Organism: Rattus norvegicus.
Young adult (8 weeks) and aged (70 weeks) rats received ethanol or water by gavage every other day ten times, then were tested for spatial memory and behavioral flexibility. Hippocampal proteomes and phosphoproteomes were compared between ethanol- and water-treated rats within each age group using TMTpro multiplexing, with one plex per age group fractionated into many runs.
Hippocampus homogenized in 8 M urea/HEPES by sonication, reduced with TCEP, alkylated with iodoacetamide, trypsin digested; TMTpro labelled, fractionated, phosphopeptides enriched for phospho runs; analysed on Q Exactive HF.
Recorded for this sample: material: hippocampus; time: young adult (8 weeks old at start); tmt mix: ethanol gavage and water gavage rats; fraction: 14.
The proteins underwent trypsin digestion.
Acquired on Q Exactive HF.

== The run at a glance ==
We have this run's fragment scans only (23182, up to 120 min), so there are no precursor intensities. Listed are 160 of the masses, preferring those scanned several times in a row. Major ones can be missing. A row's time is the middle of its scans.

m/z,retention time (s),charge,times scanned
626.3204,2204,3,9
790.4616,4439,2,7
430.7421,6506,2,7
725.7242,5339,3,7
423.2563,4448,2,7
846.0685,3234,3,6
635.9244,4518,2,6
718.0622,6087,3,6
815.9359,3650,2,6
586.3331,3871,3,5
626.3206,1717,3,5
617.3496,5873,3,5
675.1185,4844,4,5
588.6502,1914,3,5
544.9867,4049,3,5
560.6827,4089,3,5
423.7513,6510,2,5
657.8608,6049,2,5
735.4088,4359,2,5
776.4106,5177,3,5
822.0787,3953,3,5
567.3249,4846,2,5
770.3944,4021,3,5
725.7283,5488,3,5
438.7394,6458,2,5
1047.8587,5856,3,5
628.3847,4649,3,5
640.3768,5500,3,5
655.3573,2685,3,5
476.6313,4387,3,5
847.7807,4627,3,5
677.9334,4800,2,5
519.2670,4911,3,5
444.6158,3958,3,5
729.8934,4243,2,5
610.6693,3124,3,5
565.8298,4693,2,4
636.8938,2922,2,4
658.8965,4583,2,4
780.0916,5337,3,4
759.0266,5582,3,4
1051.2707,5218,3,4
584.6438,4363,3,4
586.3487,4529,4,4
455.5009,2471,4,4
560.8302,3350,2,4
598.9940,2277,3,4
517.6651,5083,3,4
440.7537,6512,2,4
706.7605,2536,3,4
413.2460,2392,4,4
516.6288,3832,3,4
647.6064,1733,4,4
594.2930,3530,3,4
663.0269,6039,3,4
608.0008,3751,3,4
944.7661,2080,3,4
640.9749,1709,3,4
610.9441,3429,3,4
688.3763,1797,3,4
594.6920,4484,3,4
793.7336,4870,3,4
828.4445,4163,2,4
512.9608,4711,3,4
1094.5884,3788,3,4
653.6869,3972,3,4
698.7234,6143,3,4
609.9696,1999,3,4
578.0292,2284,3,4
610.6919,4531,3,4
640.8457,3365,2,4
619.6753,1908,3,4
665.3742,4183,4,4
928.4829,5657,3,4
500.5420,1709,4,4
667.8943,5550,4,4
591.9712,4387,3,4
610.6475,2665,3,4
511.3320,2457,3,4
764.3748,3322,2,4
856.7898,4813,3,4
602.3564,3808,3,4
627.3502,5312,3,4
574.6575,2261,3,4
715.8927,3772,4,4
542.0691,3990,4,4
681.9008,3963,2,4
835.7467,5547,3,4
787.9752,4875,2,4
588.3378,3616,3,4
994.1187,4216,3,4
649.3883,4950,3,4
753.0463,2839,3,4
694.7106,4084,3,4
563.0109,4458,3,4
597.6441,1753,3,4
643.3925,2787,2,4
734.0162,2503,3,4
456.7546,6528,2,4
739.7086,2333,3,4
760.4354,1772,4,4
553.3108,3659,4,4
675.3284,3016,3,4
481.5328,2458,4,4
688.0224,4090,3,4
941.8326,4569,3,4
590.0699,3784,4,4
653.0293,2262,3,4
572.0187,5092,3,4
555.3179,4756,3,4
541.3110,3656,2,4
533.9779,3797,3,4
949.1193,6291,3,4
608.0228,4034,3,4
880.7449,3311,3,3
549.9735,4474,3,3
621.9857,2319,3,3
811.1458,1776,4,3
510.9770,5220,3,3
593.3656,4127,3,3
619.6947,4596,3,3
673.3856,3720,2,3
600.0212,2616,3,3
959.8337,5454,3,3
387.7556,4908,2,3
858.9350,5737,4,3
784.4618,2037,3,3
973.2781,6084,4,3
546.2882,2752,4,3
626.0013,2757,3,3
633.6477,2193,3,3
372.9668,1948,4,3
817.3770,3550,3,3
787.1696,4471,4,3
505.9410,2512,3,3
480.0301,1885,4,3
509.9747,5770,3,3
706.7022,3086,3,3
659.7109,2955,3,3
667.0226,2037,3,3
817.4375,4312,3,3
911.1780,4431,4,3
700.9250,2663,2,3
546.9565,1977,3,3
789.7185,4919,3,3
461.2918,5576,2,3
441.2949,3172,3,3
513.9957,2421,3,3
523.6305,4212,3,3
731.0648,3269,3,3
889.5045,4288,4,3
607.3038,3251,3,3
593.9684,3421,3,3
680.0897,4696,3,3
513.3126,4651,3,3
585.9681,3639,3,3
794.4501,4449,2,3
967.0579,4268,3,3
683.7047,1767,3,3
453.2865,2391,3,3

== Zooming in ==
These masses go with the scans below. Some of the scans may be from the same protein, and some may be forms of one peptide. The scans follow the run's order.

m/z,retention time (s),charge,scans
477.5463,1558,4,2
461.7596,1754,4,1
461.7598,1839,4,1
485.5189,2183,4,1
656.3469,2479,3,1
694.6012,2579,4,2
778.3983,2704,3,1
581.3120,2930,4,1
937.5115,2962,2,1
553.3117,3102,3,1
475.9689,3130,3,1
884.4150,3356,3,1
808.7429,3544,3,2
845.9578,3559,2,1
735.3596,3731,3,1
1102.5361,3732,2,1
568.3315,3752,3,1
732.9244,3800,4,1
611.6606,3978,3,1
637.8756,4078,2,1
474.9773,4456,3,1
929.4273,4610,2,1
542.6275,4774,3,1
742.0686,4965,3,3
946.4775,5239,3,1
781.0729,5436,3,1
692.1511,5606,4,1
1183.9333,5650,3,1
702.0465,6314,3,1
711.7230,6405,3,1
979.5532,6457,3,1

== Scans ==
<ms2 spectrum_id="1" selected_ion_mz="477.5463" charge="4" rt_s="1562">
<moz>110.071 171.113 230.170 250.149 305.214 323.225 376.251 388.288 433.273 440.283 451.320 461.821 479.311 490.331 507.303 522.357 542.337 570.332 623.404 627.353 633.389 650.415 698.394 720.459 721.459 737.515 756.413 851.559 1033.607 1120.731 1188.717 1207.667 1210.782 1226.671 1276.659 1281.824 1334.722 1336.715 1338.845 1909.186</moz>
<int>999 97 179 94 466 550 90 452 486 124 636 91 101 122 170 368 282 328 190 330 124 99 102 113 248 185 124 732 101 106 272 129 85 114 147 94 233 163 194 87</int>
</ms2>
Top hit: (+304.21)-AGHGAGK(+304.21)PTAK(+304.21)
Conf.: very high, 99%
Other possibilities: none found
Ion assignments: 451.320 [y1], 522.357 [y2], 623.404 [y3], 720.459 [y4], 376.251 [b1], 433.273 [b2], 570.332 [b3], 627.353 [b4], 698.394 [b5], 542.337 [a3], 490.331 [int. GK(+304.21)], 110.071 [imm. H], 305.214 [cleaved tag]

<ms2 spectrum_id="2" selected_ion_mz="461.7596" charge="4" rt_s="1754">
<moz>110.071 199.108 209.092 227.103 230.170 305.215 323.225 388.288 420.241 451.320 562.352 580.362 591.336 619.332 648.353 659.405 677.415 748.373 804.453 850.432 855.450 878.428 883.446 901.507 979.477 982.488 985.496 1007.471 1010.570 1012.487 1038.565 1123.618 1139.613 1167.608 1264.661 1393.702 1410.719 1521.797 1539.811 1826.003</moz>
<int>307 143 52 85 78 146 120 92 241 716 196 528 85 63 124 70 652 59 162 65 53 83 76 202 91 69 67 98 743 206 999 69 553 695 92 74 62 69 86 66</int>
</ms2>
Top hit: (+304.21)-N(+0.98)LDRPHEPEK(+304.21)
Conf.: very high, 99%
Other possibilities: none found
Ion assignments: 451.320 [y1], 580.362 [y2], 677.415 [y3], 420.241 [b1], 648.353 [b3], 804.453 [b4], 901.507 [b5], 1038.565 [b6], 1167.608 [b7], 1264.661 [b8], 1393.702 [b9], 562.352 [y2-H2O], 659.405 [y3-H2O], 1010.570 [a6], 1139.613 [a7], 199.108 [int. EP-CO], 209.092 [int. EP-H2O], 227.103 [int. EP], 110.071 [imm. H], 305.215 [cleaved tag]

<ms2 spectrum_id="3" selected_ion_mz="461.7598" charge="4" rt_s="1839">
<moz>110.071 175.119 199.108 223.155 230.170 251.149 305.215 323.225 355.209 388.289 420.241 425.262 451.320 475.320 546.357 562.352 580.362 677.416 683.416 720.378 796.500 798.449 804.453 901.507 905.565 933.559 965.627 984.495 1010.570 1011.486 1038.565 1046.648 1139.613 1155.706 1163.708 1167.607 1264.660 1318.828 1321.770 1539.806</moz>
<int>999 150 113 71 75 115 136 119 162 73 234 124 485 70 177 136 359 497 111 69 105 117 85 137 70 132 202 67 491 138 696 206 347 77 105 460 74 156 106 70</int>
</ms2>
The same precursor as scan 2. Recurring here: scan 2's b4, b5, b6, b7, b8, y1, y2 and y3.
Top hit: (+304.21)-N(+0.98)LDRPHEPEK(+304.21)
Conf.: very high, 99%
Other possibilities: none found
Ion assignments: 451.320 [y1], 580.362 [y2], 677.416 [y3], 420.241 [b1], 804.453 [b4], 901.507 [b5], 1038.565 [b6], 1167.607 [b7], 1264.660 [b8], 562.352 [y2-H2O], 1010.570 [a6], 1139.613 [a7], 110.071 [imm. H], 305.215 [cleaved tag]

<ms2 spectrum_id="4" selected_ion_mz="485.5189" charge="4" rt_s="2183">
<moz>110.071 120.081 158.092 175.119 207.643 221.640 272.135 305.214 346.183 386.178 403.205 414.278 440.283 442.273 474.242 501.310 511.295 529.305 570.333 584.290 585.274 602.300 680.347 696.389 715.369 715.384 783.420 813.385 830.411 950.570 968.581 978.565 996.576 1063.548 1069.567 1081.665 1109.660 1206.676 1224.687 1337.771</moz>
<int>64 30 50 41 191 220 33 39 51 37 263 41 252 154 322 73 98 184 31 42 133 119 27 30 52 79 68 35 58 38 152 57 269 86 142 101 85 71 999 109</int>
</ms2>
Top hit: (+304.21)-HC(+57.02)GK(+304.21)ASTRSGNR
Conf.: moderate, 70%
Other possibilities: none found
Ion assignments: 175.119 [y1], 346.183 [y3], 442.273 [b1], 221.640 [b1²⁺], 602.300 [b2], 158.092 [y1-NH3], 272.135 [y2-NH3], 584.290 [b2-H2O], 414.278 [a1], 110.071 [imm. H], 305.214 [cleaved tag]

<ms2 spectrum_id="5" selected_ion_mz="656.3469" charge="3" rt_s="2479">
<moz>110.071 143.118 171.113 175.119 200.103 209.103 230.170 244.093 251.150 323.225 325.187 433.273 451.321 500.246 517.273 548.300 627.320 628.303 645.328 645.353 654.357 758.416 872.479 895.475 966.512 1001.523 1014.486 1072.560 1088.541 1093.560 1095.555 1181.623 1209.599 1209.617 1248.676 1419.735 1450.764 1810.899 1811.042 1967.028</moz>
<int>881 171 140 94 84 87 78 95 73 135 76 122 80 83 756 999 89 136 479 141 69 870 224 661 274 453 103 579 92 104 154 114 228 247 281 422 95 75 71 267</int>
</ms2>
Top hit: (+304.21)-QDPLNEAHLQPTSGR
Conf.: very high, 99%
Other possibilities: none found
Ion assignments: 175.119 [y1], 517.273 [y5], 645.328 [y6], 758.416 [y7], 895.475 [y8], 966.512 [y9], 1095.555 [y10], 1209.599 [y11], 1419.735 [y13], 433.273 [b1], 548.300 [b2], 645.353 [b3], 872.479 [b5], 1001.523 [b6], 1072.560 [b7], 1209.617 [b8], 1450.764 [b10], 500.246 [y5-NH3], 627.320 [y6-H2O], 628.303 [y6-NH3], 1181.623 [a8], 1967.028 [prec], 209.103 [int. AH], 244.093 [int. NE], 251.150 [int. HL], 325.187 [int. PLN], 110.071 [imm. H]

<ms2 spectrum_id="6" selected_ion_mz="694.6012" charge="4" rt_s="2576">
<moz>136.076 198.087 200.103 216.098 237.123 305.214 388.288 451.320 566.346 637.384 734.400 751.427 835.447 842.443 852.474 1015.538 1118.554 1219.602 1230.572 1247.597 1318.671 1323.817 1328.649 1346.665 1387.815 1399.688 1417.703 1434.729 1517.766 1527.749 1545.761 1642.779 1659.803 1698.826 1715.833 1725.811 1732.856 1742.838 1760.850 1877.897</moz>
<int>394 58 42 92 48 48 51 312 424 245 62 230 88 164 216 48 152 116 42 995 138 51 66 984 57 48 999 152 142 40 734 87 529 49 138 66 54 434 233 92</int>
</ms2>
Top hit: (+304.21)-RHEDFEEVAQNTYTNADK(+304.21)
Conf.: very high, 99%
Other possibilities: none found
Ion assignments: 451.320 [y1], 566.346 [y2], 637.384 [y3], 751.427 [y4], 852.474 [y5], 1015.538 [y6], 842.443 [b4], 1118.554 [b6], 1247.597 [b7], 1346.665 [b8], 1417.703 [b9], 1545.761 [b10], 1659.803 [b11], 1760.850 [b12], 734.400 [y4-NH3], 835.447 [y5-NH3], 1230.572 [b7-NH3], 1328.649 [b8-H2O], 1399.688 [b9-H2O], 1527.749 [b10-H2O], 1642.779 [b11-NH3], 1742.838 [b12-H2O], 1219.602 [a7], 1318.671 [a8], 1517.766 [a10], 1732.856 [a12], 198.087 [int. NT-H2O], 200.103 [int. AQ], 216.098 [int. NT], 136.076 [imm. Y], 305.214 [cleaved tag]

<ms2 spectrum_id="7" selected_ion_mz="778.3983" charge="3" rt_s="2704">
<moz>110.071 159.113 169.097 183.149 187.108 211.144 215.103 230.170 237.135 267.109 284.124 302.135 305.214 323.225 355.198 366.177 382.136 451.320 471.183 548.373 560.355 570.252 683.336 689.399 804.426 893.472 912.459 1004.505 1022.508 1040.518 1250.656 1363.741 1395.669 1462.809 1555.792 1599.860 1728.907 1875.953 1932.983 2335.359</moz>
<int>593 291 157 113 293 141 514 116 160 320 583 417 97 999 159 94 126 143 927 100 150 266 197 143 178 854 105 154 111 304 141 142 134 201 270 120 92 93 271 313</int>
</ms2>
Top hit: (+304.21)-VN(+0.98)SVGSSTSSTQPLLVHEDA
Conf.: low, 45%
Other possibilities: (+304.21)-VNSVGSSTSSTQ(+0.98)PLLVHEDA - very low, 10%
The site of the modification is ambiguous.
Ion assignments, assuming the first: 471.183 [y4], 570.252 [y5], 683.336 [y6], 893.472 [y8], 1004.505 [y9-NH3], 284.124 [int. N(+0.98)SV-H2O], 302.135 [int. N(+0.98)SV], 366.177 [int. VHE], 382.136 [int. HED], 560.355 [int. PLLVH], 689.399 [int. PLLVHE], 110.071 [imm. H], 305.214 [cleaved tag]

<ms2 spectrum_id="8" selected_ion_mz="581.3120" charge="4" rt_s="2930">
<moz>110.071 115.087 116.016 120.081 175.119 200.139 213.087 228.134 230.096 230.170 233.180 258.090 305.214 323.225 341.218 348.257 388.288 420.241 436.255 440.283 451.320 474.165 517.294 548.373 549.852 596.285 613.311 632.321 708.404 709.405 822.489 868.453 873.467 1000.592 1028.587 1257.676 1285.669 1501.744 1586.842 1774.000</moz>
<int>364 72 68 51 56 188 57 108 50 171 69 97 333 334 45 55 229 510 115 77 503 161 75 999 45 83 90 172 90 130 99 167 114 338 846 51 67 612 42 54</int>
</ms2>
Top hit: (+304.21)-MC(+57.02)K(+304.21)PC(+57.02)TDIC(+57.02)PK(+304.21)
Conf.: very high, 99%
Other possibilities: none found
Ion assignments: 451.320 [y1], 548.373 [y2], 708.404 [y3], 436.255 [b1], 596.285 [b2], 1028.587 [b3], 1285.669 [b5], 1501.744 [b7], 1000.592 [a3], 1257.676 [a5], 230.096 [int. PC(+57.02)-CO], 258.090 [int. PC(+57.02)], 474.165 [int. PC(+57.02)TD], 305.214 [cleaved tag]

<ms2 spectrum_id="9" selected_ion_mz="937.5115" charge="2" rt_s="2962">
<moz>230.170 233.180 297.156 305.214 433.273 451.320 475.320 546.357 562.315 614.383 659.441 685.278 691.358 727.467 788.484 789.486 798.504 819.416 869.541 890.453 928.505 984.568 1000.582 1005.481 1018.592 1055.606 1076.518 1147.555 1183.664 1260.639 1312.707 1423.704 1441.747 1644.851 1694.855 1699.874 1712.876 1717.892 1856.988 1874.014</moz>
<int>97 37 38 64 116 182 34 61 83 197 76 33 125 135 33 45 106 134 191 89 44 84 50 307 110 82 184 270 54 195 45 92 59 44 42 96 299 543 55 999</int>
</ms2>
Top hit: (+304.21)-QEEQADAALYK(+304.21)
Conf.: very high, 99%
Other possibilities: none found
Ion assignments: 451.320 [y1], 614.383 [y2], 727.467 [y3], 798.504 [y4], 869.541 [y5], 984.568 [y6], 1055.606 [y7], 1183.664 [y8], 1312.707 [y9], 1441.747 [y10], 433.273 [b1], 562.315 [b2], 691.358 [b3], 819.416 [b4], 890.453 [b5], 1005.481 [b6], 1076.518 [b7], 1147.555 [b8], 1260.639 [b9], 1423.704 [b10], 928.505 [prec-H2O²⁺], 1874.014 [prec], 305.214 [cleaved tag]

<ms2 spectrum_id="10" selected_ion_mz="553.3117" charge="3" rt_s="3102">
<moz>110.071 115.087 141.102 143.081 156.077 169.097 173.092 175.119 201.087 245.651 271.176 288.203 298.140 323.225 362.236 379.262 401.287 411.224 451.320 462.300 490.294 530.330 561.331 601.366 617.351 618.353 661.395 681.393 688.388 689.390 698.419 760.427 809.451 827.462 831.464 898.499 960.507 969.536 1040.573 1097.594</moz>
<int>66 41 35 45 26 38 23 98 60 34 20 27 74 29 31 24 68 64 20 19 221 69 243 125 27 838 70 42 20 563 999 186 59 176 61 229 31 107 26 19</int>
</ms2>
Top hit: (+304.21)-GQAGAAAEPAELIR
Conf.: very high, 99%
Other possibilities: none found
Ion assignments: 175.119 [y1], 288.203 [y2], 401.287 [y3], 530.330 [y4], 601.366 [y5], 698.419 [y6], 827.462 [y7], 898.499 [y8], 969.536 [y9], 1040.573 [y10], 1097.594 [y11], 362.236 [b1], 490.294 [b2], 561.331 [b3], 618.353 [b4], 689.390 [b5], 760.427 [b6], 831.464 [b7], 960.507 [b8], 271.176 [y2-NH3], 681.393 [y6-NH3], 809.451 [y7-H2O], 462.300 [a2], 661.395 [a5], 115.087 [int. AA-CO], 141.102 [int. PA-CO], 143.081 [int. AA], 169.097 [int. PA], 173.092 [int. AE-CO], 201.087 [int. AE], 298.140 [int. AEP], 411.224 [int. PAEL]

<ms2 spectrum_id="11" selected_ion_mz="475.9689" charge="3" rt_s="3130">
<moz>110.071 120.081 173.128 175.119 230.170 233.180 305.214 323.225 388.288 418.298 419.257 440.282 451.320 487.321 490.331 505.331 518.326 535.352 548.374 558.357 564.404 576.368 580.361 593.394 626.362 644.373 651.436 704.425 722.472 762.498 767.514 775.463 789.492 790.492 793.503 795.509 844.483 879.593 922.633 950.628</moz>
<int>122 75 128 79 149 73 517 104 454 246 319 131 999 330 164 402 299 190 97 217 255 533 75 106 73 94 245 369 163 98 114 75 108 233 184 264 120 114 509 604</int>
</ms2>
Top hit: (+304.21)-LSAQASLK(+304.21)
Conf.: very high, 99%
Other possibilities: none found
Ion assignments: 451.320 [y1], 564.404 [y2], 651.436 [y3], 722.472 [y4], 418.298 [b1], 505.331 [b2], 576.368 [b3], 704.425 [b4], 775.463 [b5], 487.321 [b2-H2O], 558.357 [b3-H2O], 844.483 [b6-H2O], 548.374 [a3], 305.214 [cleaved tag]

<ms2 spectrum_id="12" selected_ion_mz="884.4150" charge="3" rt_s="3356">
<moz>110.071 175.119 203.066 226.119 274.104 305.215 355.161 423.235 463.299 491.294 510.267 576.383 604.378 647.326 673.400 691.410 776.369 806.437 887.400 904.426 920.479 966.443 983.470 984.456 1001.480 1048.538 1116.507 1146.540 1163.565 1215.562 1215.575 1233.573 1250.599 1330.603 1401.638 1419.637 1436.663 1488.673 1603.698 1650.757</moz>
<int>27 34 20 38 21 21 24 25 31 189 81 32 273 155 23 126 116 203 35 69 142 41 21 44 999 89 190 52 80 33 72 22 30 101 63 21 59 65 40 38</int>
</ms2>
Top hit: (+304.21)-WISDNQDSADVDPQEHSFTR
Conf.: very high, 99%
Other possibilities: none found
Ion assignments: 175.119 [y1], 423.235 [y3], 510.267 [y4], 647.326 [y5], 776.369 [y6], 904.426 [y7], 1001.480 [y8], 1116.507 [y9], 1215.575 [y10], 1330.603 [y11], 1401.638 [y12], 1488.673 [y13], 1603.698 [y14], 491.294 [b1], 604.378 [b2], 691.410 [b3], 806.437 [b4], 920.479 [b5], 1048.538 [b6], 1163.565 [b7], 1250.599 [b8], 1436.663 [b10], 1650.757 [b12], 887.400 [y7-NH3], 983.470 [y8-H2O], 984.456 [y8-NH3], 673.400 [b3-H2O], 1146.540 [b7-NH3], 1233.573 [b8-NH3], 1419.637 [b10-NH3], 463.299 [a1], 576.383 [a2], 203.066 [int. SD], 226.119 [int. PQ], 274.104 [int. DSA], 355.161 [int. PQE], 110.071 [imm. H], 305.215 [cleaved tag]

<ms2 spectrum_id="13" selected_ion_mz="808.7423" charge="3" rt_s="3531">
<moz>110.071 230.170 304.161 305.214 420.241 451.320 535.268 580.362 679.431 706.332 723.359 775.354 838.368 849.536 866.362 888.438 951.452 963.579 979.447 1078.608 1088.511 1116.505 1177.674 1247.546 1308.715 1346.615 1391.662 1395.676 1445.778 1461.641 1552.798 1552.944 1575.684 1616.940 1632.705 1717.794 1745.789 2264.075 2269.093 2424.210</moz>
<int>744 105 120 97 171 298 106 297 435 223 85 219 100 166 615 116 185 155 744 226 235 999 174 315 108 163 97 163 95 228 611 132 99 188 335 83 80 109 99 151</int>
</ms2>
Top hit: (+304.21)-N(+0.98)DGNC(+57.02)IHMVDNGIVEK(+304.21)
Conf.: very high, 99%
Other possibilities: none found
Ion assignments: 451.320 [y1], 580.362 [y2], 679.431 [y3], 849.536 [y5], 963.579 [y6], 1078.608 [y7], 1177.674 [y8], 1308.715 [y9], 1445.778 [y10], 420.241 [b1], 535.268 [b2], 706.332 [b4], 866.362 [b5], 979.447 [b6], 1116.505 [b7], 1247.546 [b8], 1346.615 [b9], 1461.641 [b10], 1575.684 [b11], 1632.705 [b12], 1745.789 [b13], 838.368 [a5], 951.452 [a6], 1088.511 [a7], 1717.794 [a13], 2424.210 [prec], 110.071 [imm. H], 305.214 [cleaved tag]

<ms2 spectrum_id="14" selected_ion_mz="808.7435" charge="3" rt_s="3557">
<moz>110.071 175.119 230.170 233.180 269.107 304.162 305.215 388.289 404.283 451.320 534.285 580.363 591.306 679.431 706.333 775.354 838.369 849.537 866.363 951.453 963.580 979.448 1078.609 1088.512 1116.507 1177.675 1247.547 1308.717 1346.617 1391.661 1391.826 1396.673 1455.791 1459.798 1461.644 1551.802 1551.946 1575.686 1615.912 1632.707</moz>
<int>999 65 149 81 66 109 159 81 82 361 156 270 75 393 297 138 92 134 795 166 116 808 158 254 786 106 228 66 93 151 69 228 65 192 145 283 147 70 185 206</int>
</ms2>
The same precursor as scan 13 and at about the same time. A modification may sit on another residue here, which would move the fragments between the two sites. Recurring here: that scan's y1, y2, y3, y5, y6, y7, y8 and y9.
Top hit: (+304.21)-NDGN(+0.98)C(+57.02)IHMVDNGIVEK(+304.21)
Conf.: very high, 99%
Other possibilities: none found
Ion assignments: 451.320 [y1], 580.363 [y2], 679.431 [y3], 849.537 [y5], 963.580 [y6], 1078.609 [y7], 1177.675 [y8], 1308.717 [y9], 534.285 [b2], 591.306 [b3], 706.333 [b4], 866.363 [b5], 979.448 [b6], 1116.507 [b7], 1247.547 [b8], 1346.617 [b9], 1461.644 [b10], 1575.686 [b11], 1632.707 [b12], 838.369 [a5], 951.453 [a6], 1088.512 [a7], 269.107 [int. HM], 110.071 [imm. H], 305.215 [cleaved tag]

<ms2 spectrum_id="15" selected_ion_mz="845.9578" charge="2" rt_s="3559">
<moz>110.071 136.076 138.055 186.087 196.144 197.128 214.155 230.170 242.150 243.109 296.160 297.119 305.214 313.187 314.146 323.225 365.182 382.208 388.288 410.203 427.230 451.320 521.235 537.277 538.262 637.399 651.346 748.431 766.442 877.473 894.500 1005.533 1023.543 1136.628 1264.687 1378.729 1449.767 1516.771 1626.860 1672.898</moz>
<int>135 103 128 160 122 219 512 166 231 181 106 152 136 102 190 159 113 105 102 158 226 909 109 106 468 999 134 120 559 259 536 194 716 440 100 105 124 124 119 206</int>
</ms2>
Top hit: QIANQLEQEWK(+304.21)
Conf.: very high, 99%
Other possibilities: none found
Ion assignments: 451.320 [y1], 637.399 [y2], 766.442 [y3], 894.500 [y4], 1023.543 [y5], 1136.628 [y6], 1264.687 [y7], 1378.729 [y8], 1449.767 [y9], 242.150 [b2], 313.187 [b3], 427.230 [b4], 748.431 [y3-H2O], 877.473 [y4-NH3], 1005.533 [y5-H2O], 296.160 [b3-NH3], 410.203 [b4-NH3], 537.277 [b5-H2O], 538.262 [b5-NH3], 651.346 [b6-NH3], 214.155 [a2], 186.087 [int. AN], 243.109 [int. NQ], 314.146 [int. ANQ], 305.214 [cleaved tag]

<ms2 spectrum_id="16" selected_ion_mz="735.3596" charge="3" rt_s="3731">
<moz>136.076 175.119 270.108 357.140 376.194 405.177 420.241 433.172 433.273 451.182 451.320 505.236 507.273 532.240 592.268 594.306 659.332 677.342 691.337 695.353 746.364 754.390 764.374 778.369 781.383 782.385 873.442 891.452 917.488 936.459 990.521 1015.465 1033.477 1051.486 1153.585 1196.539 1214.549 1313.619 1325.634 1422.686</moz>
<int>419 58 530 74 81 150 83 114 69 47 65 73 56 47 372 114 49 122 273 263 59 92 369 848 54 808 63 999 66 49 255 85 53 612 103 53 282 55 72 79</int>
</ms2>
Top hit: (+304.21)-DSSTSPGDYVLSVSENSR
Conf.: very high, 99%
Other possibilities: none found
Ion assignments: 175.119 [y1], 376.194 [y3], 505.236 [y4], 592.268 [y5], 691.337 [y6], 778.369 [y7], 891.452 [y8], 990.521 [y9], 1153.585 [y10], 1325.634 [y12], 1422.686 [y13], 420.241 [b1], 507.273 [b2], 594.306 [b3], 695.353 [b4], 782.385 [b5], 936.459 [b7], 1051.486 [b8], 1214.549 [b9], 1313.619 [b10], 873.442 [y8-H2O], 746.364 [y14-H2O²⁺], 677.342 [b4-H2O], 764.374 [b5-H2O], 1033.477 [b8-H2O], 1196.539 [b9-H2O], 754.390 [a5], 270.108 [int. PGD], 357.140 [int. SPGD], 433.172 [int. PGDY], 532.240 [int. PGDYV], 136.076 [imm. Y]

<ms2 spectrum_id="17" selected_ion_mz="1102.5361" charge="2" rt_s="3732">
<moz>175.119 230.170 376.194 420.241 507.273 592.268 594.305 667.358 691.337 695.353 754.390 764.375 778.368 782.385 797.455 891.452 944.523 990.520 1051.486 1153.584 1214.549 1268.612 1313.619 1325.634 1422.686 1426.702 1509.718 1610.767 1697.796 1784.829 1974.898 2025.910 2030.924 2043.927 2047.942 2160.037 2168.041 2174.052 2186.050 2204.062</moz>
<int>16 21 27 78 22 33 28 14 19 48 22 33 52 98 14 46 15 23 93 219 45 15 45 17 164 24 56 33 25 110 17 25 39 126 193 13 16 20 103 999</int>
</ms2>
Same neutral mass as scan 16, at another charge and at about the same time. The peaks in common include that scan's y5, y6, y7, y8, y9, y10, y12 and y13.
Top hit: (+304.21)-DSSTSPGDYVLSVSENSR
Conf.: very high, 99%
Other possibilities: none found
Ion assignments: 175.119 [y1], 376.194 [y3], 592.268 [y5], 691.337 [y6], 778.368 [y7], 891.452 [y8], 990.520 [y9], 1153.584 [y10], 1268.612 [y11], 1325.634 [y12], 1422.686 [y13], 1509.718 [y14], 1610.767 [y15], 1697.796 [y16], 1784.829 [y17], 420.241 [b1], 507.273 [b2], 594.305 [b3], 695.353 [b4], 782.385 [b5], 1051.486 [b8], 1214.549 [b9], 1313.619 [b10], 1426.702 [b11], 764.375 [b5-H2O], 667.358 [a4], 754.390 [a5], 2204.062 [prec]

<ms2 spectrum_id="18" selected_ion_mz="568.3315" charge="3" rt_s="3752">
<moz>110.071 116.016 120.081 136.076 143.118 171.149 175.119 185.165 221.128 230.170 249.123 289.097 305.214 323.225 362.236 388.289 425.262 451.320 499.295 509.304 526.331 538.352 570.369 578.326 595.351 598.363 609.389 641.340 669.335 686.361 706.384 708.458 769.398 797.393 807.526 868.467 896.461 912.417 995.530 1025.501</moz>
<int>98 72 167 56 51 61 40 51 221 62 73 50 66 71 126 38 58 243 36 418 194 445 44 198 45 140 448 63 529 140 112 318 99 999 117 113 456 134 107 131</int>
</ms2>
Top hit: (+304.21)-GFC(+57.02)QVVVASK(+304.21)
Conf.: very high, 99%
Other possibilities: none found
Ion assignments: 451.320 [y1], 538.352 [y2], 609.389 [y3], 708.458 [y4], 807.526 [y5], 362.236 [b1], 509.304 [b2], 669.335 [b3], 797.393 [b4], 896.461 [b5], 995.530 [b6], 641.340 [a3], 769.398 [a4], 868.467 [a5], 289.097 [int. C(+57.02)Q], 120.081 [imm. F], 305.214 [cleaved tag]

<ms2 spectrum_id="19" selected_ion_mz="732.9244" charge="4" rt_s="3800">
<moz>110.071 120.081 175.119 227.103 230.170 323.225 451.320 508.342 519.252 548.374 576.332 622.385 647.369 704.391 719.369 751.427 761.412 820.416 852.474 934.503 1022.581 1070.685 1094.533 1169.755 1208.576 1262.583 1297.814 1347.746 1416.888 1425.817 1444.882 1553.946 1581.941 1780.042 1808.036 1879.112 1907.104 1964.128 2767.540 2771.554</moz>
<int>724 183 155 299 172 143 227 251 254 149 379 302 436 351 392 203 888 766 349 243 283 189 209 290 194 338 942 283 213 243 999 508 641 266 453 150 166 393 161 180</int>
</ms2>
Top hit: (+304.21)-K(+304.21)LYGVQFHPEVGLTENGK(+304.21)
Conf.: very high, 99%
Other possibilities: none found
Ion assignments: 451.320 [y1], 508.342 [y2], 622.385 [y3], 751.427 [y4], 852.474 [y5], 1022.581 [y7], 1347.746 [y10], 1070.685 [b4], 1169.755 [b5], 1297.814 [b6], 1444.882 [b7], 1581.941 [b8], 1808.036 [b10], 1907.104 [b11], 1964.128 [b12], 1416.888 [a7], 1553.946 [a8], 1780.042 [a10], 1879.112 [a11], 227.103 [int. PE], 110.071 [imm. H], 120.081 [imm. F]

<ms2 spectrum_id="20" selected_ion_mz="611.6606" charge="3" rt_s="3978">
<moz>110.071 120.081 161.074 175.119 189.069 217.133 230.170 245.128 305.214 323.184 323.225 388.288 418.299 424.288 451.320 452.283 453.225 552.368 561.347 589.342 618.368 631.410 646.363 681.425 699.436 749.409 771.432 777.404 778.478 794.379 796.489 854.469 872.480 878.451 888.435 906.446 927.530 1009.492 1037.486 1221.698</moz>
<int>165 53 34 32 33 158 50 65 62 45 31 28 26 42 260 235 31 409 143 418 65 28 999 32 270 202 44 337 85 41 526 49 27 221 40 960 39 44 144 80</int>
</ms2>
Top hit: (+304.21)-FHGMEMPFTK(+304.21)
Conf.: very high, 99%
Other possibilities: none found
Ion assignments: 451.320 [y1], 552.368 [y2], 699.436 [y3], 796.489 [y4], 927.530 [y5], 452.283 [b1], 589.342 [b2], 646.363 [b3], 777.404 [b4], 906.446 [b5], 1037.486 [b6], 681.425 [y3-H2O], 778.478 [y4-H2O], 888.435 [b5-H2O], 424.288 [a1], 561.347 [a2], 618.368 [a3], 749.409 [a4], 878.451 [a5], 1009.492 [a6], 161.074 [int. GM-CO], 189.069 [int. GM], 217.133 [int. PF-CO], 245.128 [int. PF], 110.071 [imm. H], 120.081 [imm. F], 305.214 [cleaved tag]

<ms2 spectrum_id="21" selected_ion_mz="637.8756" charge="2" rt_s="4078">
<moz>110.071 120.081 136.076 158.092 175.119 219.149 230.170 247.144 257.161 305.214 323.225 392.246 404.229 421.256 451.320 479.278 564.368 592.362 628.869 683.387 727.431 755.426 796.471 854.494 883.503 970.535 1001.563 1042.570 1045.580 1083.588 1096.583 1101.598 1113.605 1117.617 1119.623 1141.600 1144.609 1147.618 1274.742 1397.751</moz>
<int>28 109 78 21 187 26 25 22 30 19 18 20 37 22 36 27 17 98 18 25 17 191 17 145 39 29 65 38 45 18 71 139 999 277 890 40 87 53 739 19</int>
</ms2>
Top hit: (+304.21)-SSIYVFVR
Conf.: very high, 99%
Other possibilities: none found
Ion assignments: 175.119 [y1], 421.256 [y3], 683.387 [y5], 796.471 [y6], 883.503 [y7], 392.246 [b1], 479.278 [b2], 592.362 [b3], 755.426 [b4], 854.494 [b5], 1001.563 [b6], 158.092 [y1-NH3], 257.161 [y2-NH3], 404.229 [y3-NH3], 564.368 [a3], 727.431 [a4], 628.869 [prec-H2O²⁺], 1274.742 [prec], 120.081 [imm. F], 136.076 [imm. Y], 305.214 [cleaved tag]

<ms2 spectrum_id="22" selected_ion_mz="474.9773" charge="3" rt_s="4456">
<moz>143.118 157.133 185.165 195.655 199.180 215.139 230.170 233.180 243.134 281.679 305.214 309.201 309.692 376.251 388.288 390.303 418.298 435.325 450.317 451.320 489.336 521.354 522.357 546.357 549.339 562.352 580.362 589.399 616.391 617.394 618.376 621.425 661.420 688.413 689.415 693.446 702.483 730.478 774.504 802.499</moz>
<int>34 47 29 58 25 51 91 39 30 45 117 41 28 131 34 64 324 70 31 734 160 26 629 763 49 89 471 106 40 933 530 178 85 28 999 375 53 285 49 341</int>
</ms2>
Top hit: (+304.21)-IQAILEK(+304.21)
Conf.: low, 50%
Other possibilities: (+304.21)-LQALLEK(+304.21) - low, 50%
The sequence fits with Ile and with Leu.
Ion assignments, assuming the first: 451.320 [y1], 580.362 [y2], 693.446 [y3], 418.298 [b1], 546.357 [b2], 617.394 [b3], 730.478 [b4], 562.352 [y2-H2O], 281.679 [y2-H2O²⁺], 390.303 [a1], 589.399 [a3], 702.483 [a4], 215.139 [int. LE-CO], 243.134 [int. LE], 305.214 [cleaved tag]

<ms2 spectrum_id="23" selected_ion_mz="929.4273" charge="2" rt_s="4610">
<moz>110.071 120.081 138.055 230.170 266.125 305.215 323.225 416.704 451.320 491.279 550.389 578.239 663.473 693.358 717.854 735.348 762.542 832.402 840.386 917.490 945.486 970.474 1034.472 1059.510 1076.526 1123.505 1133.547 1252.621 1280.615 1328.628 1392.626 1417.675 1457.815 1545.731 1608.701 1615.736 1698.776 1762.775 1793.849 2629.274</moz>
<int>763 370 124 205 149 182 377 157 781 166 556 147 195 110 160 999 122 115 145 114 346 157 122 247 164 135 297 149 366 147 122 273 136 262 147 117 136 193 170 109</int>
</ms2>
Top hit: (+304.21)-ADEDPIMGFHQM(+15.99)F
Conf.: very high, 99%
Other possibilities: none found
Ion assignments: 578.239 [y4], 1123.505 [y9], 491.279 [b2], 735.348 [b4], 832.402 [b5], 945.486 [b6], 1076.526 [b7], 1133.547 [b8], 1280.615 [b9], 1417.675 [b10], 1545.731 [b11], 1059.510 [y9-CH4SO], 917.490 [a6], 1252.621 [a9], 266.125 [int. HQ], 110.071 [imm. H], 120.081 [imm. F], 305.215 [cleaved tag]

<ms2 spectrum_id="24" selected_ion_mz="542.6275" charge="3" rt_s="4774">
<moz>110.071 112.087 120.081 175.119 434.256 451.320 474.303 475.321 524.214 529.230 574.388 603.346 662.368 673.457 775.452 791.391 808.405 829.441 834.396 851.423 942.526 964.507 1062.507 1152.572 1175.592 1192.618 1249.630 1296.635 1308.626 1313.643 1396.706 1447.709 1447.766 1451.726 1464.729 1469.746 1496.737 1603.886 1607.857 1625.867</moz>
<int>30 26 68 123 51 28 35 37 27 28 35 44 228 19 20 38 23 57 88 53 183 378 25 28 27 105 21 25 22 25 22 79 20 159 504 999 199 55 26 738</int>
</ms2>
Top hit: (+304.21)-ELDLPEELVSR with a sodium ion in place of a proton (+21.982 Da); the site is not settled
Conf.: high, 90%
Other possibilities: none found
Ion assignments: 175.119 [y1], 474.303 [y4], 603.346 [y5], 851.423 [y7], 964.507 [y8], 1192.618 [y10], 434.256 [b1], 662.368 [b3], 775.452 [b4], 1152.572 [b7], 834.396 [y7-NH3], 1062.507 [y9-NH3], 1175.592 [y10-NH3], 1625.867 [prec], 112.087 [imm. R-NH3]

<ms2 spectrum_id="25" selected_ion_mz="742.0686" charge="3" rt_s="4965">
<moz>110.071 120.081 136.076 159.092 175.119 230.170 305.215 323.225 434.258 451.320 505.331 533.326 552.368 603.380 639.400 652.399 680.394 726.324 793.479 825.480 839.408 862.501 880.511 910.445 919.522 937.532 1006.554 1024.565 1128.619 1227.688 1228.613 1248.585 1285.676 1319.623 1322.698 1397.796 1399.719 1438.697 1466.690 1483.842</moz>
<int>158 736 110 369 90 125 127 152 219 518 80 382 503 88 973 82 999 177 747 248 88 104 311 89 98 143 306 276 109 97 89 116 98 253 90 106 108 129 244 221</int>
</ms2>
Top hit: (+304.21)-EVFISGSFNNWSTK(+304.21)
Conf.: very high, 99%
Other possibilities: none found
Ion assignments: 451.320 [y1], 552.368 [y2], 639.400 [y3], 825.480 [y4], 434.258 [b1], 533.326 [b2], 680.394 [b3], 793.479 [b4], 880.511 [b5], 937.532 [b6], 1024.565 [b7], 1285.676 [b9], 1399.719 [b10], 862.501 [b5-H2O], 919.522 [b6-H2O], 1006.554 [b7-H2O], 505.331 [a2], 652.399 [a3], 120.081 [imm. F], 159.092 [imm. W], 305.215 [cleaved tag]

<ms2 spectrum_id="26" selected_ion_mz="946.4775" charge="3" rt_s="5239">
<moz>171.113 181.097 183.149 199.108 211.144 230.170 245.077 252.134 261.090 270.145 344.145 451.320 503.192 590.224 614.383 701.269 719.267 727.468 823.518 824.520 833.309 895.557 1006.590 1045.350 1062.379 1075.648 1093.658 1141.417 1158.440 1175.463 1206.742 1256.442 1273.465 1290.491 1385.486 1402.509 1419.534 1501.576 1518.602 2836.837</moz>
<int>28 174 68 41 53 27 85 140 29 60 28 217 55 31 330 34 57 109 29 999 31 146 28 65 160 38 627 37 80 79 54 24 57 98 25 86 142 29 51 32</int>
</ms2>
Top hit: MENQSENNDIDEVIIPTAPLYK(+304.21)
Conf.: very high, 99%
Other possibilities: none found
Ion assignments: 451.320 [y1], 614.383 [y2], 727.468 [y3], 824.520 [y4], 895.557 [y5], 1093.658 [y7], 1206.742 [y8], 261.090 [b2], 503.192 [b4], 590.224 [b5], 719.267 [b6], 833.309 [b7], 1062.379 [b9], 1175.463 [b10], 1290.491 [b11], 1419.534 [b12], 1518.602 [b13], 1075.648 [y7-H2O], 1045.350 [b9-NH3], 1158.440 [b10-NH3], 1273.465 [b11-NH3], 1402.509 [b12-NH3], 1501.576 [b13-NH3], 171.113 [int. PT-CO], 181.097 [int. PT-H2O], 183.149 [int. IP-CO], 199.108 [int. PT], 211.144 [int. IP], 245.077 [int. DE], 252.134 [int. PTA-H2O], 270.145 [int. PTA], 344.145 [int. DID]

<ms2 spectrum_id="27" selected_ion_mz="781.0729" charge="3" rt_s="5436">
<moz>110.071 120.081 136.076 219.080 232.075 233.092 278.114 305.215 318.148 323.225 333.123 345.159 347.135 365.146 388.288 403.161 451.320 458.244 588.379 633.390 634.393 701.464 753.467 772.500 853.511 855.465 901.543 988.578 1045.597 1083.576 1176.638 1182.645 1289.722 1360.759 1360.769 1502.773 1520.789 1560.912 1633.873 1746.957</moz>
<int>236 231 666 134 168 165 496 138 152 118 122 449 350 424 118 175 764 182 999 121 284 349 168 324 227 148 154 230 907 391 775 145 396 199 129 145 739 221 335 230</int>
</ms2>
Top hit: YNSMVLIC(+57.02)ALMGSEALHK(+304.21)
Conf.: very high, 99%
Other possibilities: none found
Ion assignments: 451.320 [y1], 588.379 [y2], 701.464 [y3], 772.500 [y4], 901.543 [y5], 988.578 [y6], 1045.597 [y7], 1176.638 [y8], 1289.722 [y9], 1360.759 [y10], 1520.789 [y11], 1633.873 [y12], 1746.957 [y13], 278.114 [b2], 365.146 [b3], 1502.773 [y11-H2O], 347.135 [b3-H2O], 219.080 [int. SM], 232.075 [int. C(+57.02)A], 318.148 [int. SMV], 333.123 [int. NSM], 345.159 [int. IC(+57.02)A], 458.244 [int. LIC(+57.02)A], 110.071 [imm. H], 136.076 [imm. Y], 305.215 [cleaved tag]

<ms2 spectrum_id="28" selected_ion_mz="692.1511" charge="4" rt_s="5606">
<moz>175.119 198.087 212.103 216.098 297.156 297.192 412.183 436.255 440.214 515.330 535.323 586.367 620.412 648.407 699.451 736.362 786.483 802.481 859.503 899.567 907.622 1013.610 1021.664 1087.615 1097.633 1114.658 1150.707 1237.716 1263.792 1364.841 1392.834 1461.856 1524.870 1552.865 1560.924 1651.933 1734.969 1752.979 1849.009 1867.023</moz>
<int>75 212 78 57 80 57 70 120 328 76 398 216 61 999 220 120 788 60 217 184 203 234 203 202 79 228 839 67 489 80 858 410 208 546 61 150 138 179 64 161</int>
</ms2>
Top hit: (+304.21)-GIK(+304.21)NELEC(+57.02)VTNISLANIIR
Conf.: very high, 99%
Other possibilities: none found
Ion assignments: 175.119 [y1], 515.330 [y4], 586.367 [y5], 699.451 [y6], 786.483 [y7], 899.567 [y8], 1013.610 [y9], 1114.658 [y10], 907.622 [b3], 1021.664 [b4], 1150.707 [b5], 1263.792 [b6], 1392.834 [b7], 1552.865 [b8], 1651.933 [b9], 1752.979 [b10], 1867.023 [b11], 1097.633 [y10-NH3], 1734.969 [b10-H2O], 1849.009 [b11-H2O], 1364.841 [a7], 1524.870 [a8], 198.087 [int. TN-H2O], 216.098 [int. TN]

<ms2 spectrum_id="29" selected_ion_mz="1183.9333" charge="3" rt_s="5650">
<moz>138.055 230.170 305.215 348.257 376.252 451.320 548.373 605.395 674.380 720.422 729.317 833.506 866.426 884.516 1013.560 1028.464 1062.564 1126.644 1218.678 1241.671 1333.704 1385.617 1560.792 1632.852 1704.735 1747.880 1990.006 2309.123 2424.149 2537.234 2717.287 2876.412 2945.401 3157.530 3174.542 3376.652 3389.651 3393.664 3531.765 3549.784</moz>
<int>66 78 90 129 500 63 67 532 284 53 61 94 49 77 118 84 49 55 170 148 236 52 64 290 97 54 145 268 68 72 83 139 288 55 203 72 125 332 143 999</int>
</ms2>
Top hit: (+304.21)-APSNPLELDGFDLEDALDDRNDLDGPK(+304.21)
Conf.: very high, 99%
Other possibilities: none found
Ion assignments: 451.320 [y1], 548.373 [y2], 605.395 [y3], 720.422 [y4], 833.506 [y5], 1218.678 [y8], 1333.704 [y9], 1632.852 [y12], 1747.880 [y13], 1990.006 [y15], 2309.123 [y18], 2424.149 [y19], 2537.234 [y20], 2876.412 [y23], 3174.542 [y26], 376.252 [b1], 674.380 [b4], 884.516 [b6], 1013.560 [b7], 1126.644 [b8], 1241.671 [b9], 1560.792 [b12], 2717.287 [b22], 2945.401 [b24], 3157.530 [y26-NH3], 348.257 [a1], 3549.784 [prec], 305.215 [cleaved tag]

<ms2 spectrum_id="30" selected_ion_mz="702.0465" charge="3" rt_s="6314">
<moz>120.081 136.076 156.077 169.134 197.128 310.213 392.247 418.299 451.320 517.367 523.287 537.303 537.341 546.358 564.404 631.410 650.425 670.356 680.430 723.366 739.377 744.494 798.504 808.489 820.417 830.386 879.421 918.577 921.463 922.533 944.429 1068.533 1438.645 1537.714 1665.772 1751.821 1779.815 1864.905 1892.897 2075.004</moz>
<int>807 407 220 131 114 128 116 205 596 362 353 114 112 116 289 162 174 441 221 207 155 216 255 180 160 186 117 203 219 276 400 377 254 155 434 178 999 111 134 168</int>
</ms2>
Top hit: (+304.21)-SMFC(+57.02)NLEPVLVQLIH
Conf.: high, 95%
Other possibilities: none found
Ion assignments: 156.077 [y1], 918.577 [y8], 392.247 [b1], 523.287 [b2], 670.356 [b3], 830.386 [b4], 944.429 [b5], 310.213 [int. PVL], 537.341 [int. PVLVQ], 650.425 [int. PVLVQL], 120.081 [imm. F]

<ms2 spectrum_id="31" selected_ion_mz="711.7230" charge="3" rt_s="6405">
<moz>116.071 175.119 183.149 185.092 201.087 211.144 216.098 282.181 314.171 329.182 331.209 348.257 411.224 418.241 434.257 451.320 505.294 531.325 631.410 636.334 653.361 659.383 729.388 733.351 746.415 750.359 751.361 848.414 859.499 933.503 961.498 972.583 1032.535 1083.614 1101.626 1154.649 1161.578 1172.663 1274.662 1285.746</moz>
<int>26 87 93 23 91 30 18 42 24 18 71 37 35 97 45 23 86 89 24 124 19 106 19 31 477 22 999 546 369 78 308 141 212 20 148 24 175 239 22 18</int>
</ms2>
Top hit: (+304.21)-EAMDPIAELLSQLSGVR
Conf.: very high, 99%
Other possibilities: none found
Ion assignments: 175.119 [y1], 331.209 [y3], 418.241 [y4], 531.325 [y5], 659.383 [y6], 746.415 [y7], 859.499 [y8], 972.583 [y9], 1101.626 [y10], 1172.663 [y11], 1285.746 [y12], 434.257 [b1], 505.294 [b2], 636.334 [b3], 751.361 [b4], 848.414 [b5], 961.498 [b6], 1032.535 [b7], 1161.578 [b8], 1274.662 [b9], 729.388 [y7-NH3], 1083.614 [y10-H2O], 1154.649 [y11-H2O], 733.351 [b4-H2O], 933.503 [a6], 183.149 [int. PI-CO], 201.087 [int. AE], 211.144 [int. PI], 216.098 [int. SQ], 282.181 [int. PIA], 314.171 [int. IAE], 329.182 [int. LSQ], 411.224 [int. PIAE]

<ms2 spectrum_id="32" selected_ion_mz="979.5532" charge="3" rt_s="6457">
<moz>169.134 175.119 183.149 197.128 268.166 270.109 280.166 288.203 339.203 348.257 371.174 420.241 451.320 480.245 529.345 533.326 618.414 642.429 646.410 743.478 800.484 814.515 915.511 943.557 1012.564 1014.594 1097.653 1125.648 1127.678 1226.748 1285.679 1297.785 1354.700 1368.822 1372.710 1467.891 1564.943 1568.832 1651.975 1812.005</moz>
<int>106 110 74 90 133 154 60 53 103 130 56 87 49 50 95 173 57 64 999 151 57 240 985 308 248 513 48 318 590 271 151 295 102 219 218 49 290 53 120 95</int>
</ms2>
Top hit: (+304.21)-DLLPGDPIC(+57.02)SPVAAVLAEATIQLIR
Conf.: very high, 99%
Other possibilities: none found
Ion assignments: 175.119 [y1], 288.203 [y2], 529.345 [y4], 642.429 [y5], 743.478 [y6], 814.515 [y7], 943.557 [y8], 1014.594 [y9], 1127.678 [y10], 1226.748 [y11], 1297.785 [y12], 1368.822 [y13], 1467.891 [y14], 1564.943 [y15], 1651.975 [y16], 1812.005 [y17], 420.241 [b1], 533.326 [b2], 646.410 [b3], 800.484 [b5], 915.511 [b6], 1012.564 [b7], 1125.648 [b8], 1285.679 [b9], 1372.710 [b10], 1568.832 [b12], 1354.700 [b10-H2O], 618.414 [a3], 1097.653 [a8], 169.134 [int. PV-CO], 197.128 [int. PV], 268.166 [int. LPG], 270.109 [int. PGD], 339.203 [int. PVAA], 371.174 [int. PIC(+57.02)], 480.245 [int. PGDPI]

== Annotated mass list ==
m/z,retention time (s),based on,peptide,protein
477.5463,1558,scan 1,(+304.21)-AGHGAGK(+304.21)PTAK(+304.21),a variant or close relative of Prep
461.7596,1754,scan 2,(+304.21)-N(+0.98)LDRPHEPEK(+304.21),Wasf1
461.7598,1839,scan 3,(+304.21)-N(+0.98)LDRPHEPEK(+304.21),Wasf1
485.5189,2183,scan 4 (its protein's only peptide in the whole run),(+304.21)-HC(+57.02)GK(+304.21)ASTRSGNR (uncertain),"Zfp101, if the peptide is right (rests on one peptide)"
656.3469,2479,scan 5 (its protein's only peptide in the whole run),(+304.21)-QDPLNEAHLQPTSGR,C17h5orf24 (rests on one peptide)
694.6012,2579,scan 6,(+304.21)-RHEDFEEVAQNTYTNADK(+304.21),Trio
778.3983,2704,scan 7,(+304.21)-VN(+0.98)SVGSSTSSTQPLLVHEDA (only a guess),"Kit, if the peptide is right"
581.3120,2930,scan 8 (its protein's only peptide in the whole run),(+304.21)-MC(+57.02)K(+304.21)PC(+57.02)TDIC(+57.02)PK(+304.21),Erbb4 (rests on one peptide)
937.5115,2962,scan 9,(+304.21)-QEEQADAALYK(+304.21),Kit
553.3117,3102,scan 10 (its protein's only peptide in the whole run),(+304.21)-GQAGAAAEPAELIR,Ttc9 (rests on one peptide)
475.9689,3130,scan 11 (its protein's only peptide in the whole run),(+304.21)-LSAQASLK(+304.21),Jakmip1 (rests on one peptide)
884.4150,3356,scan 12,(+304.21)-WISDNQDSADVDPQEHSFTR,Herc1
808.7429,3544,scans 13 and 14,(+304.21)-NDGN(+0.98)C(+57.02)IHMVDNGIVEK(+304.21),Rap1gds1
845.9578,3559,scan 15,QIANQLEQEWK(+304.21),Trio
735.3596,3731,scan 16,(+304.21)-DSSTSPGDYVLSVSENSR,Crk
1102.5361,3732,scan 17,(+304.21)-DSSTSPGDYVLSVSENSR,Crk
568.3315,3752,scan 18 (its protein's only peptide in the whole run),(+304.21)-GFC(+57.02)QVVVASK(+304.21),Slc12a4 (rests on one peptide)
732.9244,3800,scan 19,(+304.21)-K(+304.21)LYGVQFHPEVGLTENGK(+304.21),Gmps
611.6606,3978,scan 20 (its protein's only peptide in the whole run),(+304.21)-FHGMEMPFTK(+304.21),Chkb (rests on one peptide)
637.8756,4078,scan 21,(+304.21)-SSIYVFVR,Kit
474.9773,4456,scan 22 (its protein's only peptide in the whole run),(+304.21)-IQAILEK(+304.21) (I or L uncertain),Bag4 (rests on one peptide)
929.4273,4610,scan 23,(+304.21)-ADEDPIMGFHQM(+15.99)F,Nutf2
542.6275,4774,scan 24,"(+304.21)-ELDLPEELVSR plus a sodium ion in place of a proton (+21.982 Da), site not determined",Gmps
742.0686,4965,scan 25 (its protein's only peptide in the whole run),(+304.21)-EVFISGSFNNWSTK(+304.21),Prkab2 (rests on one peptide)
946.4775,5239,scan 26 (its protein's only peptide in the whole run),MENQSENNDIDEVIIPTAPLYK(+304.21),Tsg101 (rests on one peptide)
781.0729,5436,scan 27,YNSMVLIC(+57.02)ALMGSEALHK(+304.21),Rap1gds1
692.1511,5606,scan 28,(+304.21)-GIK(+304.21)NELEC(+57.02)VTNISLANIIR,Wasf1
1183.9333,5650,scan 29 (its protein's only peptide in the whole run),(+304.21)-APSNPLELDGFDLEDALDDRNDLDGPK(+304.21),Cd99l2 (rests on one peptide)
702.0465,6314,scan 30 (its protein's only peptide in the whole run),(+304.21)-SMFC(+57.02)NLEPVLVQLIH,Vps35l (rests on one peptide)
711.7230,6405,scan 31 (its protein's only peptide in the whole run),(+304.21)-EAMDPIAELLSQLSGVR,Kcmf1 (rests on one peptide)
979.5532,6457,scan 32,(+304.21)-DLLPGDPIC(+57.02)SPVAAVLAEATIQLIR,Herc1

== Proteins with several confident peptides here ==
- Scans 2, 3 and 28: 2 peptides of Actin-binding protein WASF1 (Wasf1, Q5BJU7). These scans cover residues 21-39 and 183-192 of its 559 residues.
- Scans 6 and 15: 2 peptides of Triple functional domain protein (Trio, F1M0Z1). These scans cover residues 421-431 and 609-626 of its 3100 residues.
- Scans 9 and 21: 2 peptides of Mast/stem cell growth factor receptor (Kit, Q63116). These scans cover residues 105-112 and 696-706 of its 978 residues. Scan 7 may belong here too.
- Scans 12 and 32: 2 peptides of HECT and RLD domain containing E3 ubiquitin protein ligase family member 1 (Herc1, A0A0G2JTT6). These scans cover residues 1326-1345 and 2195-2219 of its 4869 residues.
- Scans 13, 14 and 27: 2 peptides of Rap1 GTPase-GDP dissociation stimulator 1 (Rap1gds1, A0A0G2K1D2). These scans cover residues 346-361 and 553-570 of its 607 residues.
- Scans 19 and 24: 2 peptides of GMP synthase [glutamine-hydrolyzing] (Gmps, Q4V7C6). These scans cover residues 183-200 and 425-435 of its 693 residues.